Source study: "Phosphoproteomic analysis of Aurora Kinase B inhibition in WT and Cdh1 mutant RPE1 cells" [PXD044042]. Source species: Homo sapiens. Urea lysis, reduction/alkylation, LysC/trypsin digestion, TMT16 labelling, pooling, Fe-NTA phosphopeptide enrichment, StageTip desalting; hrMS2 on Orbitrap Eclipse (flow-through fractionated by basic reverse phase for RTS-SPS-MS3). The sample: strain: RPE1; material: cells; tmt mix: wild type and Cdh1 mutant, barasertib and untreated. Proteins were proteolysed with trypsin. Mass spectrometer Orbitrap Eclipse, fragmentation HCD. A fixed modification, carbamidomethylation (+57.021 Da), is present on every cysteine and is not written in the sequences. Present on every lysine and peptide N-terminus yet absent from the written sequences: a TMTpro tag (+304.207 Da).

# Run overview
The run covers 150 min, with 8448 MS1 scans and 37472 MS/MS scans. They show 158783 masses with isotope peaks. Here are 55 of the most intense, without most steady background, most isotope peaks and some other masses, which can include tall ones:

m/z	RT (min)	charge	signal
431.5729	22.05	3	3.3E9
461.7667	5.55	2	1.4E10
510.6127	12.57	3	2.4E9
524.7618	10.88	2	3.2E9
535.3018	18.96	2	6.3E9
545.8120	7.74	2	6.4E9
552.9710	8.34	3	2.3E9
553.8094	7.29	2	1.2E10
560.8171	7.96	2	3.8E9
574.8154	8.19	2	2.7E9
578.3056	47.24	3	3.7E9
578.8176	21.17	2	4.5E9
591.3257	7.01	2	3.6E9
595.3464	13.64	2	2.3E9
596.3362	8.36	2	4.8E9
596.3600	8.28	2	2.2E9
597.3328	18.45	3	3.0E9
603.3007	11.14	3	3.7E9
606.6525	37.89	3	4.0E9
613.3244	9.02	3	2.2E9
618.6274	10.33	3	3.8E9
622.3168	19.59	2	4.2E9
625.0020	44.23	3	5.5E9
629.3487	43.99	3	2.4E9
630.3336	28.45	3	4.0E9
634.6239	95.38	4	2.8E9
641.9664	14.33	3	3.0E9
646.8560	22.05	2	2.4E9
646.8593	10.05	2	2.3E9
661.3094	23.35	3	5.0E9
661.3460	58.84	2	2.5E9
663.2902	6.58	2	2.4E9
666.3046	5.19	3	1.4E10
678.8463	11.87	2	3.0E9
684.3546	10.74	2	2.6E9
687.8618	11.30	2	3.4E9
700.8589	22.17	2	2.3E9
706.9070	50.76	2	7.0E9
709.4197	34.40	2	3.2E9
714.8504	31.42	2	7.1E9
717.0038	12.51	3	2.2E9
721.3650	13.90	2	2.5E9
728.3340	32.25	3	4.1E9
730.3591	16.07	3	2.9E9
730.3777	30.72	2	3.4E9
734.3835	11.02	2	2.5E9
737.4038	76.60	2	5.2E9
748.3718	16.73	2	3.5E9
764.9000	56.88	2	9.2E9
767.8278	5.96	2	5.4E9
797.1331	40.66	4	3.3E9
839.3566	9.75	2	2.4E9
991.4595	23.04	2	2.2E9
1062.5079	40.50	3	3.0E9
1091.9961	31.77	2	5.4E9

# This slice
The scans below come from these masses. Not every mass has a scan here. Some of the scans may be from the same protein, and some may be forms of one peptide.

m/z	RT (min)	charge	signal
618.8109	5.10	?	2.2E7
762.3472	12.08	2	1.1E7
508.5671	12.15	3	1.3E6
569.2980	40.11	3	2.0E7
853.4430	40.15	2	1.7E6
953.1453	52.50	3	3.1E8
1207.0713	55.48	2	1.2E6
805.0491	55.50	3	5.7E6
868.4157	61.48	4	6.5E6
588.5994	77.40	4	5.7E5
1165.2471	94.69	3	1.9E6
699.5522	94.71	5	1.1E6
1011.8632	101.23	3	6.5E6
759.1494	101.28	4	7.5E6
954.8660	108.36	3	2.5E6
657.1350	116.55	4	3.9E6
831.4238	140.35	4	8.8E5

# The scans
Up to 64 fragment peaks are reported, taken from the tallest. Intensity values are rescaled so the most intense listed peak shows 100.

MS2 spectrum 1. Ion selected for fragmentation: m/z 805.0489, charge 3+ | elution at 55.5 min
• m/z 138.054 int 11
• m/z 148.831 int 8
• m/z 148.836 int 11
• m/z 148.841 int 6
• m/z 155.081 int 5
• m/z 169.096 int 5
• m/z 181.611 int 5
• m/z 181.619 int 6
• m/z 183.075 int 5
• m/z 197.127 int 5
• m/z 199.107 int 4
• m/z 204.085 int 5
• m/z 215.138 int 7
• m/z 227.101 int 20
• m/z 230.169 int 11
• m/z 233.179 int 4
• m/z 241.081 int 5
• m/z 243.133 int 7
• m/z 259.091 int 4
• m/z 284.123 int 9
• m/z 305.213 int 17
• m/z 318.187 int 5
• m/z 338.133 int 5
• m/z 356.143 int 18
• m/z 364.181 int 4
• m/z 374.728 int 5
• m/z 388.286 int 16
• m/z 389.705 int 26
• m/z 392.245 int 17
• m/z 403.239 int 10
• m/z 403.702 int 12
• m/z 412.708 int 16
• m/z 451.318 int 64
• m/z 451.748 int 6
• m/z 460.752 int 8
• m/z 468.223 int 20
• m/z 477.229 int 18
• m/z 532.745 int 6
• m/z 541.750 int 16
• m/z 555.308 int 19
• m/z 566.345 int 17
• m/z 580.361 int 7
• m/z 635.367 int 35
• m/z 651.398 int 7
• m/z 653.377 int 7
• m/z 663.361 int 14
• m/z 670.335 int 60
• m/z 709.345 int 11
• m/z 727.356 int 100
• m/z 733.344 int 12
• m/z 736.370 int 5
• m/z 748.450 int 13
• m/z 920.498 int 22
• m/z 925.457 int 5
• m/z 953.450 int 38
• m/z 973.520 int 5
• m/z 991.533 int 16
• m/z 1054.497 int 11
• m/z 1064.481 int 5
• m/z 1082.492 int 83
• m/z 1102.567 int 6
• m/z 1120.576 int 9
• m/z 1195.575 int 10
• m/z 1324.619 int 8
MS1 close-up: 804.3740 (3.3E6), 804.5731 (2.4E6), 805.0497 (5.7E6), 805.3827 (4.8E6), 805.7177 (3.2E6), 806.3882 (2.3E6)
Candidate: SYDGPEEIEADGLS[Phospho]DK
Assignment confidence: 99%
Protein: Partitioning defective 3 homolog B (PARD3B, Q8TEW8)
What each peak is:
| m/z | ion |
|---|---|
| 155.08 | internal GP |
| 199.11 | internal PE-CO |
| 215.14 | internal EI-CO |
| 227.10 | internal PE |
| 241.08 | internal EE-H2O |
| 243.13 | internal EI |
| 259.09 | internal EE |
| 284.12 | internal GPE |
| 305.21 | whole tag |
| 318.19 | y3-H3PO4++ |
| 338.13 | internal PEE-H2O |
| 356.14 | internal PEE |
| 374.73 | y4-H3PO4++ |
| 392.25 | b1 |
| 403.24 | y5-H3PO4++ |
| 451.32 | y1 |
| 460.75 | y6-H3PO4++ |
| 555.31 | b2 |
| 566.35 | y2 |
| 635.37 | y3-H3PO4 |
| 670.34 | b3 |
| 709.35 | b4-H2O |
| 727.36 | b4 |
| 733.34 | y3 |
| 748.45 | y4-H3PO4 |
| 920.50 | y6-H3PO4 |
| 925.46 | a6 |
| 953.45 | b6 |
| 991.53 | y7-H3PO4 |
| 1054.50 | a7 |
| 1064.48 | b7-H2O |
| 1082.49 | b7 |
| 1120.58 | y8-H3PO4 |
| 1195.58 | b8 |
| 1324.62 | b9 |

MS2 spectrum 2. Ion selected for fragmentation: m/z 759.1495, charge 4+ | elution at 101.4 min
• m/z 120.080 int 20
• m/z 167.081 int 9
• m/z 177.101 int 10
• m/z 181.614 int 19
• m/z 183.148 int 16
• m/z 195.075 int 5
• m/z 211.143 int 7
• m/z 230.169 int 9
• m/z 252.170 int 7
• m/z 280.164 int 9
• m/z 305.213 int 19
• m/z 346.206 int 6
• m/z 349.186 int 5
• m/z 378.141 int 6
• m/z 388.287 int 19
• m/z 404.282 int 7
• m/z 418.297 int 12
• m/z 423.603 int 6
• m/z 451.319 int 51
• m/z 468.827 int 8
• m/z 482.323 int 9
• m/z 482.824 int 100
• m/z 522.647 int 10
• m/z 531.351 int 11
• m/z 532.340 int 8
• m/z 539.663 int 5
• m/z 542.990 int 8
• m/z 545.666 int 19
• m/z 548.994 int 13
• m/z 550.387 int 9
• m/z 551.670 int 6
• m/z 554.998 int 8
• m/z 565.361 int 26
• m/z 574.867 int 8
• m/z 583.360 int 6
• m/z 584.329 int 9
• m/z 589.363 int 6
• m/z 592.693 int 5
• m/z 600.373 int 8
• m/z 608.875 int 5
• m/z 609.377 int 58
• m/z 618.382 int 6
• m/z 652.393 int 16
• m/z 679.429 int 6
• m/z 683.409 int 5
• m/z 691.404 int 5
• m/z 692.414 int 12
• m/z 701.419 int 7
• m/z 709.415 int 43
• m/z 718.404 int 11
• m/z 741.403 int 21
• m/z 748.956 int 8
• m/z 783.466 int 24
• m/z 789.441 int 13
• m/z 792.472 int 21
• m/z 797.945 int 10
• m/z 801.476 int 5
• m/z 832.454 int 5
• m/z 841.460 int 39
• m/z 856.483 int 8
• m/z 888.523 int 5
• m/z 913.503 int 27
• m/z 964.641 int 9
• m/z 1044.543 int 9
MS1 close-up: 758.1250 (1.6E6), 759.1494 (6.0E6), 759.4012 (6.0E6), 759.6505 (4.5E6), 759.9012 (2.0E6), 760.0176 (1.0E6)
Candidate: LGGKPSS[Phospho]PS[Phospho]LSPLMGFGSNK
Assignment confidence: 50%
Next best: LGGKPSS[Phospho]PSLS[Phospho]PLMGFGSNK [40%]
The peaks do not settle the modification site.
Protein: Partitioning defective 3 homolog B (PARD3B, Q8TEW8)
What each peak is, taking the likeliest candidate:
| m/z | ion |
|---|---|
| 120.08 | imm(F) |
| 183.15 | internal PL-CO |
| 211.14 | internal PL |
| 305.21 | whole tag |
| 346.21 | y4-H2O++ |
| 378.14 | internal PS[Phospho]L |
| 418.30 | b1 |
| 451.32 | y1 |
| 482.82 | b4++ |
| 531.35 | b5++ |
| 532.34 | b3 |
| 565.36 | y2 |
| 574.87 | b6++ |
| 609.38 | b7-H3PO4++ |
| 652.39 | y3 |
| 691.40 | y4-H2O |
| 709.42 | y4 |
| 741.40 | b9-H3PO4++ |
| 797.95 | b10-H3PO4++ |
| 841.46 | b11-H3PO4++ |
| 856.48 | y5 |
| 913.50 | y6 |
| 964.64 | b4 |
| 1044.54 | y7 |

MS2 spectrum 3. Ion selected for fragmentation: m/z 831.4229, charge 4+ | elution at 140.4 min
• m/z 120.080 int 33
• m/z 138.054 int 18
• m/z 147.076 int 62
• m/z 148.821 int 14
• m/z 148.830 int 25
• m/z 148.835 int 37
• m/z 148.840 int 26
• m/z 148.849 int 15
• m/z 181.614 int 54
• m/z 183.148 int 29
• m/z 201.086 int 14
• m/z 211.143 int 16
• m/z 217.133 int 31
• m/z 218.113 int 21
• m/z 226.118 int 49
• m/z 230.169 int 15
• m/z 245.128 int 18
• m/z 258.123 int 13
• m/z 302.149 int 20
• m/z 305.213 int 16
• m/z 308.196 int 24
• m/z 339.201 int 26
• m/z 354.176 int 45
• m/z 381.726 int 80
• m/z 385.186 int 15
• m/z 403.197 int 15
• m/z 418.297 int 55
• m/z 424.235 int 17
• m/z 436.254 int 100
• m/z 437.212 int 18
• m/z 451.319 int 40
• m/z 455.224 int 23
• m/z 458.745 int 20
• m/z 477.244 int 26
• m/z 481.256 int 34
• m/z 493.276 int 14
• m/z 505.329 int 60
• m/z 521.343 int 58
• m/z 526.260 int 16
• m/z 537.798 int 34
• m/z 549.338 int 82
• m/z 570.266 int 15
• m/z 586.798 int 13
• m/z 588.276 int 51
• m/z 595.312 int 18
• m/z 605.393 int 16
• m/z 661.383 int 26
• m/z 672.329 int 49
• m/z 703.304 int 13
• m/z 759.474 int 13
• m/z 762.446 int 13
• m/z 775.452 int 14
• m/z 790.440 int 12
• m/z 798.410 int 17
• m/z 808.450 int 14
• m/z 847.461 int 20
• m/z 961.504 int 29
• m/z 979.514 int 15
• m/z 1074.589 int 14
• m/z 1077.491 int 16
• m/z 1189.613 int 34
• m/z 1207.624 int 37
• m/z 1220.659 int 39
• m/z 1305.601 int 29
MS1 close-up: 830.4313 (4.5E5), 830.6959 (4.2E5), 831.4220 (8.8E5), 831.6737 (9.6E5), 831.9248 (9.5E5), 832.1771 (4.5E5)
Candidate: LSSS[Phospho]FGNLDPFGTGQPLPPLQIPQQTAQ
Assignment confidence: 50%
Next best: LSS[Phospho]SFGNLDPFGTGQPLPPLQIPQQTAQ [35%]
The peaks do not settle the modification site.
Protein: Protein transport protein Sec31A (SEC31A, O94979)
What each peak is, taking the likeliest candidate:
| m/z | ion |
|---|---|
| 120.08 | imm(F) |
| 147.08 | y1 |
| 201.09 | y2-NH3 |
| 218.11 | y2 |
| 302.15 | internal PFG |
| 305.21 | whole tag |
| 308.20 | internal PLP |
| 339.20 | internal QPL |
| 354.18 | internal PQQ |
| 403.20 | internal PFGT |
| 418.30 | b1 |
| 436.25 | internal QPLP |
| 455.22 | internal PQQT |
| 505.33 | b2 |
| 526.26 | internal PQQTA |
| 549.34 | internal PPLQI |
| 588.28 | internal PFGTGQ |
| 661.38 | b4-H3PO4 |
| 672.33 | y6 |
| 808.45 | b5-H3PO4 |
| 979.51 | b7-H3PO4 |
| 1077.49 | b7 |
| 1207.62 | b9-H3PO4 |
| 1220.66 | y11 |
| 1305.60 | b9 |

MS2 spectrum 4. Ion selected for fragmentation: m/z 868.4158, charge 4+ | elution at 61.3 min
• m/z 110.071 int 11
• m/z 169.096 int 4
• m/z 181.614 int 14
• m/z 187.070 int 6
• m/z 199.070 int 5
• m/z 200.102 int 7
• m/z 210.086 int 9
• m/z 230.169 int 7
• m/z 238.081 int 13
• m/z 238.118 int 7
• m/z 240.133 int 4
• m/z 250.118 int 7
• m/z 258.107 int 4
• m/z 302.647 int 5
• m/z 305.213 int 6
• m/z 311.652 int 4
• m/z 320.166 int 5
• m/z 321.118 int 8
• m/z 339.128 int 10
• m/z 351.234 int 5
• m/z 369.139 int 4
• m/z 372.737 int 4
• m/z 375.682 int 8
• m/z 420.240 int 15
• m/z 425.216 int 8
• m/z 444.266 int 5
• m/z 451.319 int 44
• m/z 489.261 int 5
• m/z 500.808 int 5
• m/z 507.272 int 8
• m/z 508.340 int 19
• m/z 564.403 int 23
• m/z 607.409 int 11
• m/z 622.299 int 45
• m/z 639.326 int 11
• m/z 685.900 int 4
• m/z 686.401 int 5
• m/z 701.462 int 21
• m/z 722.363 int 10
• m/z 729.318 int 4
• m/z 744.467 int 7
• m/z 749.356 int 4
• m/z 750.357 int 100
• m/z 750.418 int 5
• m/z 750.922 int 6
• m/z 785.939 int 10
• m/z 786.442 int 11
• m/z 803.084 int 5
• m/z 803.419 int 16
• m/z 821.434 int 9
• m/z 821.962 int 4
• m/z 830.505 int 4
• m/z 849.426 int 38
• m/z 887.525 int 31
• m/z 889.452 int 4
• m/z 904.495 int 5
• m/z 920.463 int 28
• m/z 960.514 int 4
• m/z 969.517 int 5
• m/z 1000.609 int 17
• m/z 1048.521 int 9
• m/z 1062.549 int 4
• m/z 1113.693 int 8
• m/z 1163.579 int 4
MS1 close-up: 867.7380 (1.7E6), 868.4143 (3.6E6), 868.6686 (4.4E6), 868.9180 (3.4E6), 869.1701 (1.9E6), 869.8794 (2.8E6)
Candidate: DSDQVAQSDGEES[Phospho]PAAEEQLLGEHIK
Assignment confidence: 95%
Protein: Protein transport protein Sec31A (SEC31A, O94979)
What each peak is:
| m/z | ion |
|---|---|
| 110.07 | imm(H) |
| 169.10 | internal PA |
| 187.07 | internal GE |
| 200.10 | internal AQ |
| 240.13 | internal PAA |
| 258.11 | internal EQ |
| 305.21 | whole tag |
| 351.23 | y3++ |
| 420.24 | b1 |
| 444.27 | y5++ |
| 451.32 | y1 |
| 489.26 | b2-H2O |
| 500.81 | y6++ |
| 507.27 | b2 |
| 564.40 | y2 |
| 622.30 | b3 |
| 685.90 | y9++ |
| 686.40 | y9++ iso1 |
| 701.46 | y3 |
| 722.36 | a4 |
| 750.36 | b4 |
| 750.42 | y10++ |
| 750.92 | y10++ iso1 |
| 785.94 | y11++ |
| 786.44 | y11++ iso1 |
| 821.43 | a5 |
| 830.51 | y4 |
| 849.43 | b5 |
| 887.53 | y5 |
| 904.50 | y14-H3PO4++ |
| 920.46 | b6 |
| 1000.61 | y6 |
| 1048.52 | b7 |
| 1113.69 | y7 |

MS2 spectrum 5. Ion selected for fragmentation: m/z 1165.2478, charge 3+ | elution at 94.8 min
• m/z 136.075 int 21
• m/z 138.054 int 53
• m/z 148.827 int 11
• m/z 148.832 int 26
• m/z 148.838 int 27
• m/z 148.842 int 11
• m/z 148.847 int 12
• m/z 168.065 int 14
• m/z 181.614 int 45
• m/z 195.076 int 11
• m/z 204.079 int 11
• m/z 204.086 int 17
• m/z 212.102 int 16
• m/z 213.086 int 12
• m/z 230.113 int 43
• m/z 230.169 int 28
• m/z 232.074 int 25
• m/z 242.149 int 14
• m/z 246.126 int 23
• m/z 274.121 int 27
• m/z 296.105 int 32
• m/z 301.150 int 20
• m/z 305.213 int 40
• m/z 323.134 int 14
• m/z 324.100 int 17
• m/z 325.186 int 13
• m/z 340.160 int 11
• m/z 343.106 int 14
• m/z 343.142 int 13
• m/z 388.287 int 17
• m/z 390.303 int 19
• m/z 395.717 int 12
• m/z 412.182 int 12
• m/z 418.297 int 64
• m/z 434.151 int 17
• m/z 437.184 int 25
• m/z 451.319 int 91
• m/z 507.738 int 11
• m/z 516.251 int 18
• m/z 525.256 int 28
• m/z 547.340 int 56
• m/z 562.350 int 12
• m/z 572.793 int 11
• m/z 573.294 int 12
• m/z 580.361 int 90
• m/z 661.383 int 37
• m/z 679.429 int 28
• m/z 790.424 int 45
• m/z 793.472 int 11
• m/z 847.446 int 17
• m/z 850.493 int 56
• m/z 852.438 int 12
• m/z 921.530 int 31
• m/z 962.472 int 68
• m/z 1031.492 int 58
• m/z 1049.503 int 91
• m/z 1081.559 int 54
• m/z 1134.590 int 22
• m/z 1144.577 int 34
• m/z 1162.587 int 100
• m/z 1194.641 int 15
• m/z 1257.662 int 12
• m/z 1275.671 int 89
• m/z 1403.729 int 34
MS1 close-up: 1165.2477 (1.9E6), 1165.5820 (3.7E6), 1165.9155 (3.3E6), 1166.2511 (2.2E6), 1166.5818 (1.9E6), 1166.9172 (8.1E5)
Candidate: LENEGDSLLQTQACLCYICAGNVEK
Assignment confidence: 99%
Protein: Protein transport protein Sec31A (SEC31A, O94979)
What each peak is:
| m/z | ion |
|---|---|
| 136.08 | imm(Y) |
| 204.08 | internal AC-CO |
| 212.10 | internal QT-H2O |
| 230.11 | internal QT |
| 232.07 | internal AC |
| 242.15 | internal LQ |
| 246.13 | internal CL-CO |
| 274.12 | internal CL |
| 296.11 | internal CY-CO |
| 301.15 | internal TQA |
| 305.21 | whole tag |
| 324.10 | internal CY |
| 390.30 | a1 |
| 418.30 | b1 |
| 434.15 | internal CLC |
| 437.18 | internal LCY |
| 451.32 | y1 |
| 547.34 | b2 |
| 562.35 | y2-H2O |
| 580.36 | y2 |
| 661.38 | b3 |
| 679.43 | y3 |
| 790.42 | b4 |
| 793.47 | y4 |
| 847.45 | b5 |
| 850.49 | y5 |
| 921.53 | y6 |
| 962.47 | b6 |
| 1031.49 | b7-H2O |
| 1049.50 | b7 |
| 1081.56 | y7 |
| 1134.59 | a8 |
| 1144.58 | b8-H2O |
| 1162.59 | b8 |
| 1194.64 | y8 |
| 1257.66 | b9-H2O |
| 1275.67 | b9 |
| 1403.73 | b10 |

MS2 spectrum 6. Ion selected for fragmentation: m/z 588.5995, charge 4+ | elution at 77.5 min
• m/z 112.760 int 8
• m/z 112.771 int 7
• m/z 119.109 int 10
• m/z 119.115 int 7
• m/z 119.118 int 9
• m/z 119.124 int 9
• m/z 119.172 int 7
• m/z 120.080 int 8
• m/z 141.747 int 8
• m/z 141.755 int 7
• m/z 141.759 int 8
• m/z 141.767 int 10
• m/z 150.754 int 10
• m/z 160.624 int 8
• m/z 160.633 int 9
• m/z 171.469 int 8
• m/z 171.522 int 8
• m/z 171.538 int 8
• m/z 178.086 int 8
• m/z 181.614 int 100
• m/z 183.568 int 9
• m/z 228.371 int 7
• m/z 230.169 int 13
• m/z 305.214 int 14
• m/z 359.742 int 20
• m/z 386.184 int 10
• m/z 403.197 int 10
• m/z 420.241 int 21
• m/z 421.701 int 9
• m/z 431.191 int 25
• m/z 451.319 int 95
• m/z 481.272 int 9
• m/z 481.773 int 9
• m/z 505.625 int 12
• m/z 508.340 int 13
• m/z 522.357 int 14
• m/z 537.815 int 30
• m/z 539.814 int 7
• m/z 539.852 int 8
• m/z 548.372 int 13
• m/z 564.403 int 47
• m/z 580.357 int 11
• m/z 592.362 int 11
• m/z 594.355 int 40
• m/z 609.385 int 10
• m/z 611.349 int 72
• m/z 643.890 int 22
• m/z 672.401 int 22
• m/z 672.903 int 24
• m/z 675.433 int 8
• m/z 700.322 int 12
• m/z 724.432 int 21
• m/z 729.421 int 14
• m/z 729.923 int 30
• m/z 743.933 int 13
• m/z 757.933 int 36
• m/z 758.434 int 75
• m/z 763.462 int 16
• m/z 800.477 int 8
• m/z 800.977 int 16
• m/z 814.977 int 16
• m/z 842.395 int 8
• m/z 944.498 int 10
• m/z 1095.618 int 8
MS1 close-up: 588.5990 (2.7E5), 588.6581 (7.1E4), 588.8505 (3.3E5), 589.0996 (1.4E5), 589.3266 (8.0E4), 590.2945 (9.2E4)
Candidate: DLRSANILVGNGLICK
Assignment confidence: 99%
Protein: Tyrosine-protein kinase Fyn (FYN, P06241)
What each peak is:
| m/z | ion |
|---|---|
| 305.21 | whole tag |
| 420.24 | b1 |
| 451.32 | y1 |
| 481.27 | b6++ |
| 481.77 | b6++ iso1 |
| 537.82 | b7++ |
| 594.36 | b8++ |
| 611.35 | y2 |
| 643.89 | b9++ |
| 672.40 | b10++ |
| 672.90 | b10++ iso1 |
| 724.43 | y3 |
| 729.42 | b11++ |
| 757.93 | b12++ |

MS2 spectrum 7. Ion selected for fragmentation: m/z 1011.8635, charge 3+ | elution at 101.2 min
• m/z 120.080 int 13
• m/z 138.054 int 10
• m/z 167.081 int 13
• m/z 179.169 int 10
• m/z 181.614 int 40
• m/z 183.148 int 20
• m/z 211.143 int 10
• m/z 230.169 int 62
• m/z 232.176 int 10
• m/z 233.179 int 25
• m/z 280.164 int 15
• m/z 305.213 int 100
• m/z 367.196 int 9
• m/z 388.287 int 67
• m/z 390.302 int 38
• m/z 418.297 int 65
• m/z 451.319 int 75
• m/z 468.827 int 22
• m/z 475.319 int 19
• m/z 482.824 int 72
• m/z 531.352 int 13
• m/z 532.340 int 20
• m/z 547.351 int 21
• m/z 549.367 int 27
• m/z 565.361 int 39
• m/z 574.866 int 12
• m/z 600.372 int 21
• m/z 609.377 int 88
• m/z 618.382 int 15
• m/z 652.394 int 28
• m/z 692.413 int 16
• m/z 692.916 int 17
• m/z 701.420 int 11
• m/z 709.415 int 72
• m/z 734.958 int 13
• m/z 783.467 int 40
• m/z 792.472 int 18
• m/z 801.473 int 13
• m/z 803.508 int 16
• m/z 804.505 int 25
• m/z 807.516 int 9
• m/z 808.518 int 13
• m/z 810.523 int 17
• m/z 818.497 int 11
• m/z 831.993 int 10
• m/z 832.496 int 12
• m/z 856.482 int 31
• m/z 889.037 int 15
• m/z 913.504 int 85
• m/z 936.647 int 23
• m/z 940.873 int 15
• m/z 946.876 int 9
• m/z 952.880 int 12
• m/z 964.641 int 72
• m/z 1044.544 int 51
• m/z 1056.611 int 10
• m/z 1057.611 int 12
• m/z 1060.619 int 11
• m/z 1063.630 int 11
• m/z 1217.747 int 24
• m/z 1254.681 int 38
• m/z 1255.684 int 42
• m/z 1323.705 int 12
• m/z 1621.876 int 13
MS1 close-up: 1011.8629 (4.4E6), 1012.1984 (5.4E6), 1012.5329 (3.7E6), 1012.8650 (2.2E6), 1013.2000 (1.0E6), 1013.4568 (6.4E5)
Candidate: LGGKPSS[Phospho]PSLS[Phospho]PLMGFGSNK
Assignment confidence: 90%
Next best: LGGKPSSPS[Phospho]LS[Phospho]PLMGFGSNK [5%]
The peaks do not settle the modification site.
Protein: Partitioning defective 3 homolog B (PARD3B, Q8TEW8)
What each peak is, taking the likeliest candidate:
| m/z | ion |
|---|---|
| 120.08 | imm(F) |
| 183.15 | internal PL-CO |
| 211.14 | internal PL |
| 305.21 | whole tag |
| 390.30 | a1 |
| 418.30 | b1 |
| 451.32 | y1 |
| 475.32 | b2 |
| 482.82 | b4++ |
| 531.35 | b5++ |
| 532.34 | b3 |
| 547.35 | y2-H2O |
| 565.36 | y2 |
| 574.87 | b6++ |
| 609.38 | b7-H3PO4++ |
| 652.39 | y3 |
| 701.42 | b9-H3PO4++ |
| 709.42 | y4 |
| 856.48 | y5 |
| 913.50 | y6 |
| 936.65 | a4 |
| 964.64 | b4 |
| 1044.54 | y7 |
| 1217.75 | b7-H3PO4 |
| 1254.68 | y9 |
| 1255.68 | y9 iso1 |
| 1323.71 | y10-H3PO4 |

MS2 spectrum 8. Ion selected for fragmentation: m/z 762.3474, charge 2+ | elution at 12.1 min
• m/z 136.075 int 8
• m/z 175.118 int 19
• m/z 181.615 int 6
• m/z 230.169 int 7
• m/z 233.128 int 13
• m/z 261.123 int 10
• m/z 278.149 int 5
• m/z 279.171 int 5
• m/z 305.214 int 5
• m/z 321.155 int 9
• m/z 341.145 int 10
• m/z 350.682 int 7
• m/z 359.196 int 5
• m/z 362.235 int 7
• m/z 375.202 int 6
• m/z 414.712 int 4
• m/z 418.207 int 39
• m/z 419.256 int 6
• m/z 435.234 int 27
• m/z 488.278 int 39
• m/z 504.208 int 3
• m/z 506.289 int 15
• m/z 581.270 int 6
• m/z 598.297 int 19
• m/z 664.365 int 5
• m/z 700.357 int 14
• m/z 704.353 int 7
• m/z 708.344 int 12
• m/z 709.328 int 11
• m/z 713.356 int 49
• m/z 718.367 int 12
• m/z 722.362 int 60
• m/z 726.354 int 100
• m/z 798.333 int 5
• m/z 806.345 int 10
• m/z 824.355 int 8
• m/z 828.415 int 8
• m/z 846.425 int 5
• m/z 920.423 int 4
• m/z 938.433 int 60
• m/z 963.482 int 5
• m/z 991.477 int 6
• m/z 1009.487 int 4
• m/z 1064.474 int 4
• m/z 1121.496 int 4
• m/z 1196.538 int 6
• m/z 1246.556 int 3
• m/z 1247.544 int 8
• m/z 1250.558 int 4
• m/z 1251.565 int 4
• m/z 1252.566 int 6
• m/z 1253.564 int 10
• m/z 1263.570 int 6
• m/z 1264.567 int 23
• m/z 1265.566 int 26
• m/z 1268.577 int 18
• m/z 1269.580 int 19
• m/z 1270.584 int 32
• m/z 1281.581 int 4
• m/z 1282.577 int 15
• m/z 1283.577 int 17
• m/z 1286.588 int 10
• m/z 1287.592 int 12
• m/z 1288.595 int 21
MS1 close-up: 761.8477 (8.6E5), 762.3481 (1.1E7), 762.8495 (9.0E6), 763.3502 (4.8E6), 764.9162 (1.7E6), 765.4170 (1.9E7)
Candidate: GGS[Phospho]PDQYPYR
Assignment confidence: 99%
Protein: Partitioning defective 3 homolog B (PARD3B, Q8TEW8)
What each peak is:
| m/z | ion |
|---|---|
| 136.08 | imm(Y) |
| 175.12 | y1 |
| 233.13 | internal YP-CO |
| 261.12 | internal YP |
| 305.21 | whole tag |
| 321.16 | y2-NH3 |
| 341.15 | internal PDQ |
| 362.24 | b1 |
| 418.21 | y3-NH3 |
| 419.26 | b2 |
| 435.23 | y3 |
| 488.28 | b3-H3PO4 |
| 504.21 | internal PDQY |
| 581.27 | y4-NH3 |
| 598.30 | y4 |
| 700.36 | b5-H3PO4 |
| 709.33 | y5-NH3 |
| 713.36 | p-H3PO4++ |
| 726.35 | y5 |
| 798.33 | b5 |
| 824.36 | y6-NH3 |
| 828.42 | b6-H3PO4 |
| 920.42 | y7-H2O |
| 938.43 | y7 |
| 991.48 | b7-H3PO4 |
| 1064.47 | y9-H3PO4 |

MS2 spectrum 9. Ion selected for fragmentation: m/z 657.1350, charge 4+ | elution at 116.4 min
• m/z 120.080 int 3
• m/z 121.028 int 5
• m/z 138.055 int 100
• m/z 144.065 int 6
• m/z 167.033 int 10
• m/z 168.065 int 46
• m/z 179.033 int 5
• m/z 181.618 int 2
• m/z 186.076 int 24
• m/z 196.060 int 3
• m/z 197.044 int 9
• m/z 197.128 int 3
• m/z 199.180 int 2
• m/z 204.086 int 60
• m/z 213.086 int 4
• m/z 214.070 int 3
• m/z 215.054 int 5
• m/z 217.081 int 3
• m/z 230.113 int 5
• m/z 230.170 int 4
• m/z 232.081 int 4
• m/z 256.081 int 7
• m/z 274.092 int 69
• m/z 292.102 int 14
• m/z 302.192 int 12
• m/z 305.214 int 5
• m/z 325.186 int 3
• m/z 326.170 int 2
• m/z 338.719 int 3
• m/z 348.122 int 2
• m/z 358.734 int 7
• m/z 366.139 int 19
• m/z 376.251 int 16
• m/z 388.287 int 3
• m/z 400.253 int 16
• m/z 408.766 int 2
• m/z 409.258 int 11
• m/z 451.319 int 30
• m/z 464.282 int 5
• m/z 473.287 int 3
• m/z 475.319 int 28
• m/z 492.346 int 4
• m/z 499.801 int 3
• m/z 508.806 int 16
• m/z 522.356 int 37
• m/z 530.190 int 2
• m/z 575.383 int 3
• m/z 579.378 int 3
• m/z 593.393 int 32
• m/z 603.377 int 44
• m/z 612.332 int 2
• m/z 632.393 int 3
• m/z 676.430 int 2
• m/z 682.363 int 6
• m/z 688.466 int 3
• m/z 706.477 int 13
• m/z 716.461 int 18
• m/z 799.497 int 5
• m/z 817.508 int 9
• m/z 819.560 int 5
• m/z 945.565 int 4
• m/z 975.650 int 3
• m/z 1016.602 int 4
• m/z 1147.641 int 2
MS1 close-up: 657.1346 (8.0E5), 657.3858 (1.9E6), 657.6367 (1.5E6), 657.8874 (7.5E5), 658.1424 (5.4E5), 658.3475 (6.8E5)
Candidate: AVQLTQAMDTSTVGVLLAAK
Assignment confidence: 99%
Protein: Protein transport protein Sec31A (SEC31A, O94979)
What each peak is:
| m/z | ion |
|---|---|
| 305.21 | whole tag |
| 348.12 | internal MDT |
| 376.25 | b1 |
| 451.32 | y1 |
| 475.32 | b2 |
| 522.36 | y2 |
| 575.38 | a3 |
| 579.38 | y9-H2O++ |
| 593.39 | y3 |
| 603.38 | b3 |
| 688.47 | y4-H2O |
| 706.48 | y4 |
| 716.46 | b4 |
| 799.50 | b5-H2O |
| 817.51 | b5 |
| 819.56 | y5 |
| 945.57 | b6 |
| 975.65 | y7 |
| 1016.60 | b7 |
| 1147.64 | b8 |

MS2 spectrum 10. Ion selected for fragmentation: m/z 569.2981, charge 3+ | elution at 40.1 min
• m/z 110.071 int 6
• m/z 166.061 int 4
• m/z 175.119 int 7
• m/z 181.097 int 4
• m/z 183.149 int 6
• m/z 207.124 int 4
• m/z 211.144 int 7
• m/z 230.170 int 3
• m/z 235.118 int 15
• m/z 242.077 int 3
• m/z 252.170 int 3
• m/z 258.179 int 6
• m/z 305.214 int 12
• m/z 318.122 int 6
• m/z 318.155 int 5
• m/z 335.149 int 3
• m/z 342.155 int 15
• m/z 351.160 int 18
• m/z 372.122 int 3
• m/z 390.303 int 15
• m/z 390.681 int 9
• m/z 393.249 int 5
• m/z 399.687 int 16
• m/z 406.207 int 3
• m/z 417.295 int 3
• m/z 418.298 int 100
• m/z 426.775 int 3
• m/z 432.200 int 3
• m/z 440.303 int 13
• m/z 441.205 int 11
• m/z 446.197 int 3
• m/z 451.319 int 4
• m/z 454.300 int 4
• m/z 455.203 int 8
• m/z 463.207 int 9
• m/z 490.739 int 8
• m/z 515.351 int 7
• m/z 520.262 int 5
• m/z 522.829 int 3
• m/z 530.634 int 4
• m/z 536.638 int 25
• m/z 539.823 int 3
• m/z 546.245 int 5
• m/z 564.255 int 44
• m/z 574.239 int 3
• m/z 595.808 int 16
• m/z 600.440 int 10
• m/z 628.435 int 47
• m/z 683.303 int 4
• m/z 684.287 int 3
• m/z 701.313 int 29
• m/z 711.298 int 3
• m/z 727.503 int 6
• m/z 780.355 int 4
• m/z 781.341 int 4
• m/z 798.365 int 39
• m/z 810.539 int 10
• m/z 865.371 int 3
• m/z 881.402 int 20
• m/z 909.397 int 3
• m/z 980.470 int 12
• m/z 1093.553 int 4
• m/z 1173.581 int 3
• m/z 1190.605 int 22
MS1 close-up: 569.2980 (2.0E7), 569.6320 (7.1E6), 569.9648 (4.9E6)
Candidate: LPLVT[Phospho]PHTQCR
Assignment confidence: 99%
Protein: 26S proteasome regulatory subunit 4 (PSMC1, P62191)
What each peak is:
| m/z | ion |
|---|---|
| 110.07 | imm(H) |
| 175.12 | y1 |
| 183.15 | internal PL-CO |
| 207.12 | internal PH-CO |
| 211.14 | internal PL |
| 235.12 | internal PH |
| 305.21 | whole tag |
| 318.12 | y2-NH3 |
| 335.15 | y2 |
| 342.16 | y5-H2O++ |
| 351.16 | y5++ |
| 390.30 | a1 |
| 390.68 | y6-H2O++ |
| 399.69 | y6++ |
| 418.30 | b1 |
| 441.21 | y7-H3PO4++ |
| 463.21 | y3 |
| 490.74 | y8-H3PO4++ |
| 515.35 | b2 |
| 522.83 | b7-H3PO4++ |
| 536.64 | p-H3PO4+++ |
| 546.25 | y4-H2O |
| 564.26 | y4 |
| 595.81 | y10-H3PO4++ |
| 600.44 | a3 |
| 628.44 | b3 |
| 683.30 | y5-H2O |
| 684.29 | y5-NH3 |
| 701.31 | y5 |
| 727.50 | b4 |
| 780.36 | y6-H2O |
| 781.34 | y6-NH3 |
| 798.37 | y6 |
| 810.54 | b5-H3PO4 |
| 881.40 | y7-H3PO4 |
| 980.47 | y8-H3PO4 |
| 1093.55 | y9-H3PO4 |
| 1190.61 | y10-H3PO4 |

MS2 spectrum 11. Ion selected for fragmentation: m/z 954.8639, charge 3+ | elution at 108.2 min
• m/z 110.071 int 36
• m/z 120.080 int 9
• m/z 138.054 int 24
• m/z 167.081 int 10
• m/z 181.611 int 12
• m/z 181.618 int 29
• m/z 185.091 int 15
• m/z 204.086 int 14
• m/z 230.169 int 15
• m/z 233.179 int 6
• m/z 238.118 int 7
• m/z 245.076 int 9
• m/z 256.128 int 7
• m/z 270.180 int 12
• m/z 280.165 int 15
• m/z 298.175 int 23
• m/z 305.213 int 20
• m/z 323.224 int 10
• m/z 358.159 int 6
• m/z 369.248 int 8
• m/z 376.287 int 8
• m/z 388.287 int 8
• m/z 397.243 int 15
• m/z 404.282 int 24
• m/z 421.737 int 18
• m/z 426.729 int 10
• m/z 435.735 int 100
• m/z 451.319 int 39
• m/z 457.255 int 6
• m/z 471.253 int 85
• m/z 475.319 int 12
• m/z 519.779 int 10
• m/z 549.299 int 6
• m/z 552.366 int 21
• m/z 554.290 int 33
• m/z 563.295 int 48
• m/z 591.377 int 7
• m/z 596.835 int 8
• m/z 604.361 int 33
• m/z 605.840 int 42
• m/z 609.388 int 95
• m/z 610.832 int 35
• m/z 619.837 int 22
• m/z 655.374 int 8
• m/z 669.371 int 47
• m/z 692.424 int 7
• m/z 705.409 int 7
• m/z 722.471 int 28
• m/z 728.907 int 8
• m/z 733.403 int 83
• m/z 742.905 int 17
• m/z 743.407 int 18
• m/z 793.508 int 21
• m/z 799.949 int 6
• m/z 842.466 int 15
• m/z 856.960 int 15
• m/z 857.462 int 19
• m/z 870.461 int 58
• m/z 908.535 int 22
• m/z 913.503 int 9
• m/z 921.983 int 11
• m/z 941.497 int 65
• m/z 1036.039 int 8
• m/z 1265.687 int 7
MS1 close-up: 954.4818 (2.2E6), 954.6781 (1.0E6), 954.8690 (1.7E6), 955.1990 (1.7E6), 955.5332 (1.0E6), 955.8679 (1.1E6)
Candidate: VAEEHAPSIVFIDEIDAIGTK
Assignment confidence: 99%
Protein: 26S proteasome regulatory subunit 4 (PSMC1, P62191)
What each peak is:
| m/z | ion |
|---|---|
| 110.07 | imm(H) |
| 120.08 | imm(F) |
| 167.08 | internal PS-H2O |
| 185.09 | internal PS |
| 238.12 | internal APS-H2O |
| 245.08 | internal DE |
| 256.13 | internal APS |
| 280.17 | internal PSI-H2O |
| 298.18 | internal PSI |
| 305.21 | whole tag |
| 358.16 | internal IDE |
| 376.29 | a1 |
| 397.24 | internal PSIV |
| 404.28 | b1 |
| 426.73 | b5-H2O++ |
| 435.74 | b5++ |
| 451.32 | y1 |
| 471.25 | b6++ |
| 475.32 | b2 |
| 519.78 | b7++ |
| 552.37 | y2 |
| 554.29 | b8-H2O++ |
| 563.30 | b8++ |
| 591.38 | y3-H2O |
| 604.36 | b3 |
| 609.39 | y3 |
| 610.83 | b9-H2O++ |
| 619.84 | b9++ |
| 669.37 | b10++ |
| 705.41 | a4 |
| 722.47 | y4 |
| 733.40 | b4 |
| 742.91 | b11++ |
| 743.41 | b11++ iso1 |
| 793.51 | y5 |
| 842.47 | a5 |
| 856.96 | b13++ |
| 857.46 | b13++ iso1 |
| 870.46 | b5 |
| 908.54 | y6 |
| 913.50 | a6 |
| 941.50 | b6 |
| 1265.69 | y9 |

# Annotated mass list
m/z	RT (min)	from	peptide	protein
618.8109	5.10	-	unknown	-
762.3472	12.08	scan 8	GGS[Phospho]PDQYPYR	PARD3B
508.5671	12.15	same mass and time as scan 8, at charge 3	GGS[Phospho]PDQYPYR	PARD3B
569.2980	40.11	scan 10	LPLVT[Phospho]PHTQCR	PSMC1
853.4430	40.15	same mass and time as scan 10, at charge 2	LPLVT[Phospho]PHTQCR	PSMC1
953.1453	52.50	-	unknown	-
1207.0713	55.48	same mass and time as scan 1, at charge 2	SYDGPEEIEADGLS[Phospho]DK	PARD3B
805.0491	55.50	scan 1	SYDGPEEIEADGLS[Phospho]DK	PARD3B
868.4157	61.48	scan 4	DSDQVAQSDGEES[Phospho]PAAEEQLLGEHIK	SEC31A
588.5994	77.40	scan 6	DLRSANILVGNGLICK	FYN
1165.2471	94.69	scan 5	LENEGDSLLQTQACLCYICAGNVEK	SEC31A
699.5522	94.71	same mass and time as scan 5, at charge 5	LENEGDSLLQTQACLCYICAGNVEK	SEC31A
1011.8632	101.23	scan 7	LGGKPSS[Phospho]PSLS[Phospho]PLMGFGSNK (site uncertain)	PARD3B
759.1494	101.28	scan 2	LGGKPSS[Phospho]PS[Phospho]LSPLMGFGSNK (site uncertain)	PARD3B
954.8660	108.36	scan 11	VAEEHAPSIVFIDEIDAIGTK	PSMC1
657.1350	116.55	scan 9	AVQLTQAMDTSTVGVLLAAK	SEC31A
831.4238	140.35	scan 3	LSSS[Phospho]FGNLDPFGTGQPLPPLQIPQQTAQ (site uncertain)	SEC31A

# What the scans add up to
- Scans 1, 2, 7 and 8: 3 peptides of Partitioning defective 3 homolog B (PARD3B, Q8TEW8). These scans cover residues 358-377, 788-803 and 1182-1191 of its 1205 residues.
- Scans 3, 4, 5 and 9: 4 peptides of Protein transport protein Sec31A (SEC31A, O94979). These scans cover residues 349-376, 520-545, 676-700 and 730-749 of its 1220 residues.
- Scans 10 and 11: 2 peptides of 26S proteasome regulatory subunit 4 (PSMC1, P62191). These scans cover residues 49-59 and 273-293 of its 440 residues.